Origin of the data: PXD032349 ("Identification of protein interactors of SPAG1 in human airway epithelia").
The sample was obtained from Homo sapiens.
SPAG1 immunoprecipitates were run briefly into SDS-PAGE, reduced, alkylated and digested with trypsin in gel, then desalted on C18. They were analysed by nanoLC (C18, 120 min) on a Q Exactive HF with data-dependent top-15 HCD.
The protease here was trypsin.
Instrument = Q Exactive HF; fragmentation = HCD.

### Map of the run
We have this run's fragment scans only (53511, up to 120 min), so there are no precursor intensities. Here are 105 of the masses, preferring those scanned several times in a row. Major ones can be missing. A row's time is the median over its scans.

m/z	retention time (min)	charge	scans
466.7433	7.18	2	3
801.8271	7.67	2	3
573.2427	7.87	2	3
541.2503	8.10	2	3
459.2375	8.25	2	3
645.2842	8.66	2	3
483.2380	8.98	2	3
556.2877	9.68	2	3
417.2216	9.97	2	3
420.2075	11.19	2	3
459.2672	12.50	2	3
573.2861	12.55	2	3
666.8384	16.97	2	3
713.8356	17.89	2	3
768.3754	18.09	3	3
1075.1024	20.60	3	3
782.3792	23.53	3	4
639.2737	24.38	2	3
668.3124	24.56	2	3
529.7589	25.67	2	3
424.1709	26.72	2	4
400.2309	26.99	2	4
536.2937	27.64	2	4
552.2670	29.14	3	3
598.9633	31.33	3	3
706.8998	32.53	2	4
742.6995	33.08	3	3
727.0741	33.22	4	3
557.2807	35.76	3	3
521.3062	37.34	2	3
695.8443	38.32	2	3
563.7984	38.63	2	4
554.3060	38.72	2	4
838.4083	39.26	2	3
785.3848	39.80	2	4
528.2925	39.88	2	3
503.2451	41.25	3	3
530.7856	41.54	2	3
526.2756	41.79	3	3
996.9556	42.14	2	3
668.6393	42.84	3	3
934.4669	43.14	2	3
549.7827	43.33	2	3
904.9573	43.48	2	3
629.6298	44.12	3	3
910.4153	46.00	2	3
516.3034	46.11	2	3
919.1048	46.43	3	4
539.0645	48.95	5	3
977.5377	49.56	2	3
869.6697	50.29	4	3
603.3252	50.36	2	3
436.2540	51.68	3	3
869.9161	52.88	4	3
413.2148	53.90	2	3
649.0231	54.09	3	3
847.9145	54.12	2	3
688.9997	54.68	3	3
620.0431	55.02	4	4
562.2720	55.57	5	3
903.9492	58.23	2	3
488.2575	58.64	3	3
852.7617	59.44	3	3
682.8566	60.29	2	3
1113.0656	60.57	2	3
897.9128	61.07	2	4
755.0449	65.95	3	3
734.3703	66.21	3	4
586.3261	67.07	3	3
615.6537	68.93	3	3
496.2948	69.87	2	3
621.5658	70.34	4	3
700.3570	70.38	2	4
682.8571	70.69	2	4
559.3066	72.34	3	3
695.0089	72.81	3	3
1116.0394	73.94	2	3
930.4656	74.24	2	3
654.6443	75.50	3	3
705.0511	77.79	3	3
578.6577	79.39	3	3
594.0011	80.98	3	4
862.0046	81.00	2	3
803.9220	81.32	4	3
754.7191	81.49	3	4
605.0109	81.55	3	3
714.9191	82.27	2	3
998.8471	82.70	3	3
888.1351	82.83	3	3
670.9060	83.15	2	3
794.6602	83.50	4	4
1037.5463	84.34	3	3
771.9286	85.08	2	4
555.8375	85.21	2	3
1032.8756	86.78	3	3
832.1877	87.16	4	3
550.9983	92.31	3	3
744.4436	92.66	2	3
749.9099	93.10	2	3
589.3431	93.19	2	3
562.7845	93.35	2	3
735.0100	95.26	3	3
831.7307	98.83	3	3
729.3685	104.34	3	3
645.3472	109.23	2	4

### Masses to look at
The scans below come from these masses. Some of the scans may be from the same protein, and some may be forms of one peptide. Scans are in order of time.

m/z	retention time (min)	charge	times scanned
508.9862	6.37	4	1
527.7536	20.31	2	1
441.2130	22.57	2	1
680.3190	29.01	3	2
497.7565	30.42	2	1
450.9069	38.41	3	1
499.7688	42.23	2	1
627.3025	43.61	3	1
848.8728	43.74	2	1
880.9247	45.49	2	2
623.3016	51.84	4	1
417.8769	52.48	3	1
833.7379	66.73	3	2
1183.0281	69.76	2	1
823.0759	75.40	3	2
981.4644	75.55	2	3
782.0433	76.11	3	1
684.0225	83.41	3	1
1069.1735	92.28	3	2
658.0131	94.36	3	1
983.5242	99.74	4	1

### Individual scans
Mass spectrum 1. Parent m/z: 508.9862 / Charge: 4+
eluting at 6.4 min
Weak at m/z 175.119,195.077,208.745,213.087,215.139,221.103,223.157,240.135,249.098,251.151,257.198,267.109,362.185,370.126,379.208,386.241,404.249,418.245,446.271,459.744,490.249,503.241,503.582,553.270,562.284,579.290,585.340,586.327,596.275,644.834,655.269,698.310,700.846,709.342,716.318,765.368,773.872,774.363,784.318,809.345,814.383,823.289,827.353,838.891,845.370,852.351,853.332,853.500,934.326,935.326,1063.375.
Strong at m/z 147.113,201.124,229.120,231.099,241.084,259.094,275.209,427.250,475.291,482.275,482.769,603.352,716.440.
What each peak is: {"a2+": 201.124, "y7++": 427.250, "y2+": 275.209, "y8-NH3++": 482.769, "b2+": 229.120, "y1+": 147.113, "y5+": 603.352, "EE-CO internal": 231.099, "y6+": 716.440, "y4+": 475.291, "EE-H2O internal": 241.084, "EE internal": 259.094, "y8-H2O++": 482.275, "y5-NH3+": 586.327, "y11++": 709.342, "y3+": 404.249, "HL internal": 251.151, "HL-CO internal": 223.157, "y10++": 644.834, "y7+": 853.500, "y7-H2O++": 418.245, "y11-NH3++": 700.846, "y5-H2O+": 585.340, "y12++": 773.872, "y2-H2O+": 257.198, "y12-NH3++": 765.368, "y3-H2O+": 386.241}
Proposed sequence: VEEEEERC(+47.98)QHLQAEKK
P(correct): 85%
Protein: Myosin-9 (MYH9, P35579)

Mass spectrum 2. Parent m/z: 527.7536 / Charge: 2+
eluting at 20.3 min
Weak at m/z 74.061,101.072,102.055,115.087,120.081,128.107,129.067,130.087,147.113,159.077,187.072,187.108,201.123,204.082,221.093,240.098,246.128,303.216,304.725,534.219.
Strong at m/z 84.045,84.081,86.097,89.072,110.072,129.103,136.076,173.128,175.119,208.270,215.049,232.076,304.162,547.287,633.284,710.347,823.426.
What each peak is: {"Y immonium": 136.076, "L/I immonium": 86.097, "y1+": 175.119, "y6+": 710.347, "b2+": 232.076, "y5+": 547.287, "y7+": 823.426, "E-H2O immonium": 84.045, "E immonium": 102.055, "a2+": 204.082, "T immonium": 74.061}
Proposed sequence: AC(+57.02)LYAEATR
P(correct): 98%
Protein: Intraflagellar transport protein 70B (IFT70B, Q8N4P2)

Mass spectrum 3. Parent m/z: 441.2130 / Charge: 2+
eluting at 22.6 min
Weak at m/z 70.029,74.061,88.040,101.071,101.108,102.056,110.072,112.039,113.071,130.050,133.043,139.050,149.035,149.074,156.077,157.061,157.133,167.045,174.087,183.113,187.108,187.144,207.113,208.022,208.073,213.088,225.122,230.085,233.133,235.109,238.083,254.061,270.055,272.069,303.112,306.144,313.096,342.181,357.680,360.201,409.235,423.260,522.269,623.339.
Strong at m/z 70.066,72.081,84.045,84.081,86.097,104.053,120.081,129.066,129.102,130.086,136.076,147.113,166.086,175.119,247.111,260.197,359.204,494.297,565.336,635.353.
What each peak is: {"L/I immonium": 86.097, "y1-H2O+": 129.102, "y1+": 147.113, "K-NH3 immonium": 84.081, "Y immonium": 136.076, "y5+": 565.336, "y2+": 260.197, "y1-NH3+": 130.086, "a1+": 129.066, "y4+": 494.297, "AAY internal": 306.144, "y3+": 423.260, "C(cam) immonium": 133.043, "b1+": 157.061, "C(+57.02)AA internal": 303.112, "K immonium": 101.108}
Proposed sequence: (+42.01)-NC(+57.02)AAYLK
P(correct): 90%
Protein: Myosin-9 (MYH9, P35579) (or a close relative)

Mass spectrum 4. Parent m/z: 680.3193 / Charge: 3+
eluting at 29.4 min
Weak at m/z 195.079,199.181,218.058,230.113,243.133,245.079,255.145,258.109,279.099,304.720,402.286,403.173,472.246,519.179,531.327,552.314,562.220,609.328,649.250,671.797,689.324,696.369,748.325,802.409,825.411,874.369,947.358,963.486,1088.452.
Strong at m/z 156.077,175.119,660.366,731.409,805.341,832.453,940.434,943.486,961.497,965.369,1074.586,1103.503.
What each peak is: {"y7+": 832.453, "y8+": 961.497, "y6+": 731.409, "y5+": 660.366, "y1+": 175.119, "b8+": 965.369, "y9+": 1074.586, "y8-H2O+": 943.486, "b7+": 805.341, "b6+": 748.325, "y4+": 531.327, "LE internal": 243.133, "y8-H2O++": 472.246, "y3+": 402.286, "b7++": 403.173, "b4+": 562.220, "b5+": 649.250, "b8-H2O+": 947.358, "GC(+57.02) internal": 218.058, "ED internal": 245.079}
Proposed sequence: (+42.01)-KM(+15.99)EDSVGC(+57.02)LETAEEVKR
P(correct): 90%
Protein: Myosin-9 (MYH9, P35579)

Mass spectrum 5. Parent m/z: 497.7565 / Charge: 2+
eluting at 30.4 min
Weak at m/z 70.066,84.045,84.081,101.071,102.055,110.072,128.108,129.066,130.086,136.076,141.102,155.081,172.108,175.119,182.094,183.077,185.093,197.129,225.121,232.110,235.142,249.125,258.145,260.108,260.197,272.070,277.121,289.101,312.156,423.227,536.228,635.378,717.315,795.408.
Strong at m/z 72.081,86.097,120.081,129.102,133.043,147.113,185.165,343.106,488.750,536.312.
What each peak is: {"L/I immonium": 86.097, "V immonium": 72.081, "y1+": 147.113, "C(cam) immonium": 133.043, "y4+": 536.312, "y1-H2O+": 129.102, "b3-NH3+": 343.106, "p-H2O++": 488.750, "Q-NH3 immonium": 84.045, "K-NH3 immonium": 84.081, "y3+": 423.227, "y6+": 795.408, "a1+": 101.071, "y2+": 260.197, "y5+": 635.378, "y1-NH3+": 130.086, "a2+": 172.108, "b2-H2O+": 182.094, "LM(+31.99) internal": 277.121, "C(+57.02)V-CO internal": 232.110, "b2-NH3+": 183.077, "LM(+31.99)-CO internal": 249.125, "C(+57.02)V internal": 260.108}
Proposed sequence: QAC(+57.02)VLM(+31.99)IK
P(correct): 90%
Protein: Myosin-9 (MYH9, P35579)

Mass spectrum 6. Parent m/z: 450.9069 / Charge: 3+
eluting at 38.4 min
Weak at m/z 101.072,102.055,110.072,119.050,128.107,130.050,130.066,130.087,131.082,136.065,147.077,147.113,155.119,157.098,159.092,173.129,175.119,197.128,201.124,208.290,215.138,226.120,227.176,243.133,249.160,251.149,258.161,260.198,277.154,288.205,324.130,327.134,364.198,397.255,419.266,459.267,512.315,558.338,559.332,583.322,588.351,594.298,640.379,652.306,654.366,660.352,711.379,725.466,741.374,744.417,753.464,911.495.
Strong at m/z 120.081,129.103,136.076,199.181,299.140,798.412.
What each peak is: {"Y immonium": 136.076, "a2+": 299.140, "y1-H2O+": 129.103, "LL-CO internal": 199.181, "y8+": 798.412, "y7+": 711.379, "y1+": 147.113, "y5+": 583.322, "YL-CO internal": 249.160, "b2+": 327.134, "y9+": 911.495, "y1-NH3+": 130.087, "LL internal": 227.176, "LS internal": 201.124, "y2+": 260.198, "LS-CO internal": 173.129, "H immonium": 110.072, "y3+": 397.255, "YL internal": 277.154, "HL internal": 251.149, "GEH internal": 324.130, "E immonium": 102.055}
Proposed sequence: YYLLSGAGEHLK
P(correct): 99%
Protein: Myosin-9 (MYH9, P35579)

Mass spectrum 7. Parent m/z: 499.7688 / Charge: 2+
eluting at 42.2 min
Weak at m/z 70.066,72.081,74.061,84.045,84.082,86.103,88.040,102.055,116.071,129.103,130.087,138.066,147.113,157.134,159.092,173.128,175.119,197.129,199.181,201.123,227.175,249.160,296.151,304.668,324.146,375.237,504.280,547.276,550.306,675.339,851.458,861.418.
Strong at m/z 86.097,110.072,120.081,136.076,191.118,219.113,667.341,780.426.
What each peak is: {"L/I immonium": 86.097, "F immonium": 120.081, "y5+": 667.341, "b2+": 219.113, "Y immonium": 136.076, "a2+": 191.118, "y6+": 780.426, "V immonium": 72.081, "y1+": 175.119, "y4+": 504.280, "E-H2O immonium": 84.045, "y3+": 375.237, "y7+": 851.458, "TV internal": 201.123, "E immonium": 102.055, "TV-CO internal": 173.128, "T immonium": 74.061}
Proposed sequence: FAIYETVR
P(correct): 99%
Protein: Mitochondrial dicarboxylate carrier (SLC25A10, Q9UBX3)

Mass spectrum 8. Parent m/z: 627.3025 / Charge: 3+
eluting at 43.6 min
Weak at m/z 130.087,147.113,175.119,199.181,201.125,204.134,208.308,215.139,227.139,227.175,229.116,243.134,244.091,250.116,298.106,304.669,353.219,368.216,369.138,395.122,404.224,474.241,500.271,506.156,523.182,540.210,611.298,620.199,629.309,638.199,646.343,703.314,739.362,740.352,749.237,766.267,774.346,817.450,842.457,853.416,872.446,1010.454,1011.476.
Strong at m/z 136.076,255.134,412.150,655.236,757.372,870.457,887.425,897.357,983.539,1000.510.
What each peak is: {"b7+": 870.457, "b6+": 757.372, "y5+": 655.236, "y7+": 897.357, "y3+": 412.150, "b8+": 983.539, "y1+": 147.113, "b5+": 629.309, "II-CO internal": 199.181, "y6-H2O+": 766.267, "a7+": 842.457, "y2+": 298.106, "b6-NH3+": 740.352, "y4-NH3+": 523.182, "b5-H2O+": 611.298, "LE internal": 243.134, "y3-NH3+": 395.122, "LE-CO internal": 215.139, "y1-NH3+": 130.087, "y8+": 1010.454, "b3-H2O+": 353.219, "y4+": 540.210, "b6-H2O+": 739.362, "b4+": 500.271, "DQ internal": 244.091, "II internal": 227.175}
Proposed sequence: KLEEEQIILEDQNC(+47.98)K
P(correct): 90%
Protein: Myosin-9 (MYH9, P35579)

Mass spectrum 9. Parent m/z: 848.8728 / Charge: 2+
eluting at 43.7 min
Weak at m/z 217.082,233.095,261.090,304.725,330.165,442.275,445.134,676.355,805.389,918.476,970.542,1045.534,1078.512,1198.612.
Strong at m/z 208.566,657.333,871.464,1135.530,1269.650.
What each peak is: {"y10+": 1135.530, "b2+": 261.090, "a2+": 233.095, "y7+": 805.389, "b4-H2O+": 445.134, "y9+": 1078.512, "y6+": 676.355, "y8+": 918.476}
Proposed sequence: MEDSVGC(+57.02)LETAEEVK
P(correct): 90%
Protein: Myosin-9 (MYH9, P35579)
Another precursor seems to contribute: SELVANNVTLPAGEQR/2 at m/z 849.45, with b2+ 217.082, b3+ 330.165, y6+ 657.333, y8+ 871.464, y11+ 1198.612, y12+ 1269.650

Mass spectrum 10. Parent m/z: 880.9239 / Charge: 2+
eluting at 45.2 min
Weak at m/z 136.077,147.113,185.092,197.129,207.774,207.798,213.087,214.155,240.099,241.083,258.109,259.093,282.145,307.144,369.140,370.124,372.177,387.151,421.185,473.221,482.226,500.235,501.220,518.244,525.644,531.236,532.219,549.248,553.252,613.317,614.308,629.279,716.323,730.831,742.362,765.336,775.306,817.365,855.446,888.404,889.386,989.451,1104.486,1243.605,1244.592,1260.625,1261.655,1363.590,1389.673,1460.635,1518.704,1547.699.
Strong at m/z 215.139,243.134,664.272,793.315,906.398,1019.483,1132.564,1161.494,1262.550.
What each peak is: {"y8+": 1019.483, "y7+": 906.398, "b2+": 243.134, "y6+": 793.315, "y5+": 664.272, "y9+": 1132.564, "a2+": 215.139, "EEQ internal": 387.151, "EEQ-H2O internal": 369.140, "b5+": 629.279, "y4+": 549.248, "EE internal": 259.093, "y3+": 421.185, "y10+": 1260.625, "b3+": 372.177, "EE-H2O internal": 241.083, "b6+": 742.362, "EQ internal": 258.109, "y2+": 307.144, "b4+": 501.220, "EEQI internal": 500.235, "y4-NH3+": 532.219, "y11+": 1389.673, "EQ-H2O internal": 240.099, "y4-H2O+": 531.236, "b7+": 855.446, "y10-NH3+": 1243.605, "y12+": 1518.704, "y6-H2O+": 775.306, "a4+": 473.221, "y1+": 147.113}
Proposed sequence: LEEEQIILEDQNC(+57.02)K
P(correct): 99%
Protein: Myosin-9 (MYH9, P35579)

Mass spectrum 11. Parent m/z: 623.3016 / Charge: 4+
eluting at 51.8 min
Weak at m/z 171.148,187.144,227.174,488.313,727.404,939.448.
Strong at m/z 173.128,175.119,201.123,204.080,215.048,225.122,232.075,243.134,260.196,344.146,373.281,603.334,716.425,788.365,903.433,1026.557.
What each peak is: {"y5+": 603.334, "b2+": 232.075, "y2+": 260.196, "y6+": 716.425, "LDD internal": 344.146, "a2+": 204.080, "y3+": 373.281, "y4+": 488.313, "b9+": 939.448, "y3++": 187.144, "IL internal": 227.174}
Proposed sequence: AC(+57.02)VVHGSDLKDM(+15.99)TSEQLDDILK
P(correct): 90%
Protein: Sodium/potassium-transporting ATPase subunit alpha-1 (ATP1A1, P05023)

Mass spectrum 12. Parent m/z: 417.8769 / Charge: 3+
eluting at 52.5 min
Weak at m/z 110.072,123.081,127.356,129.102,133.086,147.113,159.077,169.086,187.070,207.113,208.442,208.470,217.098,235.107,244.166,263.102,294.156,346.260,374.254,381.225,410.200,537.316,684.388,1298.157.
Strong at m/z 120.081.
What each peak is: {"F immonium": 120.081, "y5+": 537.316, "H immonium": 110.072, "y2+": 244.166, "y1-H2O+": 129.102, "y6+": 684.388, "AS internal": 159.077, "b2+": 263.102, "a2+": 235.107, "GVH internal": 294.156, "y1+": 147.113, "DA internal": 187.070, "y3+": 381.225}
Proposed sequence: FDASFFGVHPK
P(correct): 99%
Protein: Fatty acid synthase (FASN, P49327)

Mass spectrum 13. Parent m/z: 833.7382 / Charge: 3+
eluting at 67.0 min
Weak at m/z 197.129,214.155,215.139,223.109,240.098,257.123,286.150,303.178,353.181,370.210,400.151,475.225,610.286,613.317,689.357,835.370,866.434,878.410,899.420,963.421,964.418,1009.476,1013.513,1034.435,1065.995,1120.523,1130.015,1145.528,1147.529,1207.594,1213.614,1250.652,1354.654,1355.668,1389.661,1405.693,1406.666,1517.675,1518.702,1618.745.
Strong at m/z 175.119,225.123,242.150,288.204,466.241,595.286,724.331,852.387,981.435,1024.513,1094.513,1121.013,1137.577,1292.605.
What each peak is: {"y8+": 1094.513, "y1+": 175.119, "y7+": 981.435, "b2+": 242.150, "y6+": 852.387, "y5+": 724.331, "y4+": 595.286, "y17-NH3++": 1121.013, "b2-NH3+": 225.123, "b10+": 1292.605, "y3+": 466.241, "b3+": 370.210, "y9+": 1207.594, "y12+": 1618.745, "b11+": 1405.693, "y6-NH3+": 835.370, "y7-H2O+ 13C": 964.418, "y17-H2O++": 1120.523, "y11+": 1517.675, "y13++": 878.410, "y7-H2O+": 963.421, "a2+": 214.155, "y10+ 13C": 1355.668, "y10+": 1354.654, "b9+": 1145.528, "b3-NH3+": 353.181, "y2+": 303.178, "y2-NH3+": 286.150, "QQ internal": 257.123}
Proposed sequence: LQQLFNHTM(+31.99)FILEQEEYQR
P(correct): 85%
Protein: Myosin-9 (MYH9, P35579) (or a close relative)

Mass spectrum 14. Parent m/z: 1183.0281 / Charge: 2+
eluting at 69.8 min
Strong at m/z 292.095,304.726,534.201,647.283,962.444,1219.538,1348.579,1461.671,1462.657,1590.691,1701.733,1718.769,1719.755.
What each peak is: {"y11+": 1348.579, "b4+": 534.201, "y13+": 1590.691, "b2+": 292.095, "y8+": 962.444, "y10+": 1219.538, "b5+": 647.283, "y14+": 1718.769, "y12+": 1461.671, "y14-NH3+": 1701.733}
Proposed sequence: M(+31.99)QQNIQELEEQLEEEESAR
P(correct): 40%
Protein: Myosin-9 (MYH9, P35579), if the peptide is right

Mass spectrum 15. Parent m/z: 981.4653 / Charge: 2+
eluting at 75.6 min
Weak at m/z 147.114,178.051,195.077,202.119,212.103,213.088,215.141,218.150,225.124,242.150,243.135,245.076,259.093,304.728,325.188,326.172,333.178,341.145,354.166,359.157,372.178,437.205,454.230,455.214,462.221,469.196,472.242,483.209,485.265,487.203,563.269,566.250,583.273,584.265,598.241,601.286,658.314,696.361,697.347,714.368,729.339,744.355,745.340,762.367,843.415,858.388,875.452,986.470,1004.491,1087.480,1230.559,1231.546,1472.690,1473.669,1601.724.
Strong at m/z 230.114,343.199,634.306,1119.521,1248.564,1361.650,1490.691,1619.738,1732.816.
What each peak is: {"b2+": 230.114, "y11+": 1248.564, "y12+": 1361.650, "y10+": 1119.521, "y6+": 634.306, "y13+": 1490.691, "y14+": 1619.738, "b3+": 343.199, "y15+": 1732.816, "y5+": 563.269, "y7+": 762.367, "y8+": 875.452, "LEE internal": 372.178, "y9+": 1004.491, "LE internal": 243.135, "b4+": 472.242, "b5+": 601.286, "y4+": 462.221, "y2+": 218.150, "y3+": 333.178, "b5-H2O+": 583.273, "y13-H2O+": 1472.690, "y7-NH3+": 745.340, "b4-H2O+": 454.230, "y11-H2O+": 1230.559, "LE-CO internal": 215.141, "LEE-H2O internal": 354.166, "y14-H2O+": 1601.724, "b2-H2O+": 212.103, "b4-NH3+": 455.214, "b6+": 714.368, "y13-NH3+": 1473.669, "EE internal": 259.093, "y11-NH3+": 1231.546, "b6-H2O+": 696.361, "a2+": 202.119, "b3-NH3+": 326.172, "b9+": 1087.480, "QL internal": 242.150, "b2-NH3+": 213.088, "b6-NH3+": 697.347, "LEEL internal": 485.265, "ELED internal": 487.203, "b3-H2O+": 325.188, "y7-H2O+": 744.355, "y1+": 147.114, "ED internal": 245.076, "b7+": 843.415, "LE-H2O internal": 225.124}
Proposed sequence: TQLEELEDELQATEDAK
P(correct): 99%
Protein: Myosin-9 (MYH9, P35579) (or a close relative)

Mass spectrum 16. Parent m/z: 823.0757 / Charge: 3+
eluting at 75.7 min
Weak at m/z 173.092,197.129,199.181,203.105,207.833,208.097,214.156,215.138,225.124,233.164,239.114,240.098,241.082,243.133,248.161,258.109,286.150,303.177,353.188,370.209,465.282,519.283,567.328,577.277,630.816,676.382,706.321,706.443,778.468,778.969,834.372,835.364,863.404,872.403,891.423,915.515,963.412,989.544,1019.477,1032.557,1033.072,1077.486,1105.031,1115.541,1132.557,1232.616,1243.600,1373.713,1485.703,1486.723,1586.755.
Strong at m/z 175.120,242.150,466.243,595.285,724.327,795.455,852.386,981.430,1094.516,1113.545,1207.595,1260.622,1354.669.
Compared with scan 13, this peptide measures about 31.99 Da lighter. Shared peaks include that scan's y3+, y4+, y5+, y6+, y7+, y8+, y9+ and y10+. Shifted by that mass: that scan's b9+ to 1113.545, b10+ to 1260.622, b11+ to 1373.713, y11+ to 1485.703, y12+ to 1586.755.
What each peak is: {"y7+": 981.430, "y8+": 1094.516, "y6+": 852.386, "b10+": 1260.622, "y5+": 724.327, "b2+": 242.150, "y4+": 595.285, "y3+": 466.243, "b9+": 1113.545, "y1+": 175.120, "y10+": 1354.669, "y9+": 1207.595, "y6-NH3+": 835.364, "b11+": 1373.713, "b2-NH3+": 225.124, "b4-H2O+": 465.282, "y2+": 303.177, "EQ-H2O internal": 240.098, "y11+": 1485.703, "y7-H2O+": 963.412, "LE-CO internal": 215.138, "y12+": 1586.755, "b3+": 370.209, "y17-NH3++": 1105.031, "b10-NH3+": 1243.600, "y6-H2O+": 834.372, "a2+": 214.156, "y2-NH3+": 286.150, "y5-H2O+": 706.321, "b10++": 630.816, "y8-NH3+": 1077.486, "EQ internal": 258.109, "LE internal": 243.133, "HT internal": 239.114, "y4-H2O+": 577.277}
Proposed sequence: LQQLFNHTMFILEQEEYQR
P(correct): 99%
Protein: Myosin-9 (MYH9, P35579) (or a close relative)

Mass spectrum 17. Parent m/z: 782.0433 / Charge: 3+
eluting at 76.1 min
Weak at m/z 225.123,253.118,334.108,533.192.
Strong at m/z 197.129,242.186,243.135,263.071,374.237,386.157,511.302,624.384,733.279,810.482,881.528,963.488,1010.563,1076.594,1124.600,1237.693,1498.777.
What each peak is: {"y10+": 1124.600, "y4+": 511.302, "b3+": 386.157, "a2+": 243.135, "y8+": 881.528, "y11+": 1237.693, "y7+": 810.482, "y13+": 1498.777, "y9+": 1010.563, "y2-H2O+": 242.186, "DM(+15.99) internal": 263.071, "y5+": 624.384, "y3+": 374.237, "b6+": 733.279, "b2-H2O+": 253.118, "b4+": 533.192, "DM(+15.99)A internal": 334.108}
Proposed sequence: (+42.01)-VEDM(+15.99)AELTC(+57.02)LNEASVLHNLK
P(correct): 90%
Protein: Myosin-9 (MYH9, P35579) (or a close relative)

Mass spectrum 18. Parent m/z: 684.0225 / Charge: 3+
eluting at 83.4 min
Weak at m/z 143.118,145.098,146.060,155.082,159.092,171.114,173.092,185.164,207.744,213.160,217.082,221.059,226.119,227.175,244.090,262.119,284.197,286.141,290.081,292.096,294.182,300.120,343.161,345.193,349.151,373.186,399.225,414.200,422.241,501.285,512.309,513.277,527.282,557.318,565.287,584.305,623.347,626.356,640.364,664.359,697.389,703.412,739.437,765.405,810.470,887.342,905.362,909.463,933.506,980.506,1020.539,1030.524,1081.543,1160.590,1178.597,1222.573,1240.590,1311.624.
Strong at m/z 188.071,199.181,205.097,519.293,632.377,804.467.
What each peak is: {"y5+": 519.293, "y8+": 804.467, "y6+": 632.377, "a2+": 199.181, "y7+": 703.412, "y2+": 294.182, "b7+": 739.437, "b2+": 227.175, "PGAF internal": 373.186, "b3+": 284.197, "PGA internal": 226.119, "y10+": 1020.539, "AGM(+31.99) internal": 292.096, "SE internal": 217.082, "b6+": 640.364, "IG internal": 171.114, "b8+": 810.470, "PG internal": 155.082, "GLDQ internal": 414.200, "y12-H2O+": 1222.573, "y12+": 1240.590, "y9+": 933.506, "GM(+31.99) internal": 221.059, "y4+": 422.241, "b10+": 1030.524, "TA-CO internal": 145.098, "b5+": 512.309, "DQV internal": 343.161, "IG-CO internal": 143.118, "TA internal": 173.092, "y13+": 1311.624, "IGLD internal": 399.225, "b6-NH3+": 623.347, "GLD internal": 286.141}
Proposed sequence: IIGLDQVAGM(+31.99)SETALPGAFK
P(correct): 90%
Protein: Myosin-9 (MYH9, P35579)

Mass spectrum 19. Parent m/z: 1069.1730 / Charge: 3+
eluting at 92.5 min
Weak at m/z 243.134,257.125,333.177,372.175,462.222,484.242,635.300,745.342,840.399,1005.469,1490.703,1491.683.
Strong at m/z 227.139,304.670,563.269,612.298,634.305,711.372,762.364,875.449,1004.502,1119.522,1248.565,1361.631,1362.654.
Against scan 15, this peptide measures about 1243.58 Da heavier. The peaks in common include scan 15's y6+, y7+, y8+, y9+, y10+, y11+, y12+ and y13+.
What each peak is: {"y11+": 1248.565, "y10+": 1119.522, "b5+": 612.298, "y6+": 634.305, "y12+": 1361.631, "y7+": 762.364, "y5+": 563.269, "y8+": 875.449, "b6+": 711.372, "y9+": 1004.502, "b2+": 227.139, "y3+": 333.177, "y4+": 462.222, "LEE internal": 372.175, "y13+": 1490.703, "y7-NH3+": 745.342, "b4+": 484.242, "b7+": 840.399, "QQ internal": 257.125, "LE internal": 243.134}
Proposed sequence: (+42.01)-ALEQQVEEM(+15.99)KTQLEELEDELQATEDAK
P(correct): 85%
Protein: Myosin-9 (MYH9, P35579)

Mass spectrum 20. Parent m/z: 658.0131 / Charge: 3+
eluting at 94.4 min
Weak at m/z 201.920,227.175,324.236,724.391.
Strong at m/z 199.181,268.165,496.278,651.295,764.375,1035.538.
What each peak is: {"LL-CO internal": 199.181, "y6+": 651.295, "y7+": 764.375, "b4+": 496.278, "y10+": 1035.538, "b2+": 268.165, "LL internal": 227.175, "b6+": 724.391}
Proposed sequence: (+26.02)-LQVELDNVTGLLSQSDSK
P(correct): 40%
Protein: Myosin-9 (MYH9, P35579), if the peptide is right

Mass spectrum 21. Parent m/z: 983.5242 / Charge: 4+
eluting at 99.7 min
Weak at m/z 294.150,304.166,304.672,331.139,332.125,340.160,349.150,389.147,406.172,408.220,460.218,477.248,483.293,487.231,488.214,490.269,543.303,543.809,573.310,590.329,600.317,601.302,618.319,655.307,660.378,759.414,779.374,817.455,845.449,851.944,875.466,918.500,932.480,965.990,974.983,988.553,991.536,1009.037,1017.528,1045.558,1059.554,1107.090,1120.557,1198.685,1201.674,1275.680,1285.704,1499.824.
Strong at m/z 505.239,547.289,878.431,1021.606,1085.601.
What each peak is: {"y10+": 1085.601, "y10-CH4SO+": 1021.606, "b5+": 505.239, "y5+": 547.289, "b6+": 618.319, "b3+": 349.150, "b5-NH3+": 488.214, "y4+": 490.269, "y12+": 1285.704, "b4+": 406.172, "a5+": 477.248, "b6-NH3+": 601.302, "y8+": 875.466, "PNQSID internal": 655.307, "b5-H2O+": 487.231, "y10++ 13C": 543.809, "y10++": 543.303, "a6+": 590.329, "b3-H2O+": 331.139, "y6+": 660.378, "y9+": 988.553, "y2+": 294.150, "y5-CH4SO+": 483.293, "y14+": 1499.824, "y11+": 1198.685, "b6-H2O+": 600.317, "b15-H2O++": 759.414, "PNQ internal": 340.160, "b4-NH3+": 389.147, "FGV internal": 304.166, "b3-NH3+": 332.125}
Proposed sequence: NSFGVIPSTPLAIHTPLM(+15.99)PNQSIDVSLPLNTLGPVM(+15.99)K
P(correct): 90%
Protein: AP-2 complex subunit beta (AP2B1, P63010)

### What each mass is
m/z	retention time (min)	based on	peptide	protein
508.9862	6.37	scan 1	VEEEEERC(+47.98)QHLQAEKK	MYH9
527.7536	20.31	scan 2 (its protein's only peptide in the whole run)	AC(+57.02)LYAEATR	IFT70B (rests on one peptide)
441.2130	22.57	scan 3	(+42.01)-NC(+57.02)AAYLK	MYH9 (or a close relative)
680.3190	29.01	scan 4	(+42.01)-KM(+15.99)EDSVGC(+57.02)LETAEEVKR	MYH9
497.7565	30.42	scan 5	QAC(+57.02)VLM(+31.99)IK	MYH9
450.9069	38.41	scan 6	YYLLSGAGEHLK	MYH9
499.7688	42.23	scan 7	FAIYETVR	SLC25A10
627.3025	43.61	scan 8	KLEEEQIILEDQNC(+47.98)K	MYH9
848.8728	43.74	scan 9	MEDSVGC(+57.02)LETAEEVK	MYH9
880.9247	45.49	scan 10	LEEEQIILEDQNC(+57.02)K	MYH9
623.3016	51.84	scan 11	AC(+57.02)VVHGSDLKDM(+15.99)TSEQLDDILK	ATP1A1
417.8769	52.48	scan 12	FDASFFGVHPK	FASN
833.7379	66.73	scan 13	LQQLFNHTM(+31.99)FILEQEEYQR	MYH9 (or a close relative)
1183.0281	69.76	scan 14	M(+31.99)QQNIQELEEQLEEEESAR (only a guess)	MYH9, if the peptide is right
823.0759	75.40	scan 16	LQQLFNHTMFILEQEEYQR	MYH9 (or a close relative)
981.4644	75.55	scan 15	TQLEELEDELQATEDAK	MYH9 (or a close relative)
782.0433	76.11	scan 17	(+42.01)-VEDM(+15.99)AELTC(+57.02)LNEASVLHNLK	MYH9 (or a close relative)
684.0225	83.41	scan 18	IIGLDQVAGM(+31.99)SETALPGAFK	MYH9
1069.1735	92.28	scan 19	(+42.01)-ALEQQVEEM(+15.99)KTQLEELEDELQATEDAK	MYH9
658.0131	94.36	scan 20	(+26.02)-LQVELDNVTGLLSQSDSK (only a guess)	MYH9, if the peptide is right
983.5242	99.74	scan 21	NSFGVIPSTPLAIHTPLM(+15.99)PNQSIDVSLPLNTLGPVM(+15.99)K	AP2B1

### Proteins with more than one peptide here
- Scans 1, 3, 4, 5, 6, 8, 9, 10, 13, 15, 16, 17, 18 and 19: 13 peptides of Myosin-9 (MYH9, P35579). These scans cover residues 83-102, 278-289, 476-494, 618-637, 738-745, 815-821, 924-939, 975-989, 1372-1388 and 1529-1555 of its 1960 residues. 4 of the peptides could also come from a close relative. Scans 14 and 20 may belong here too.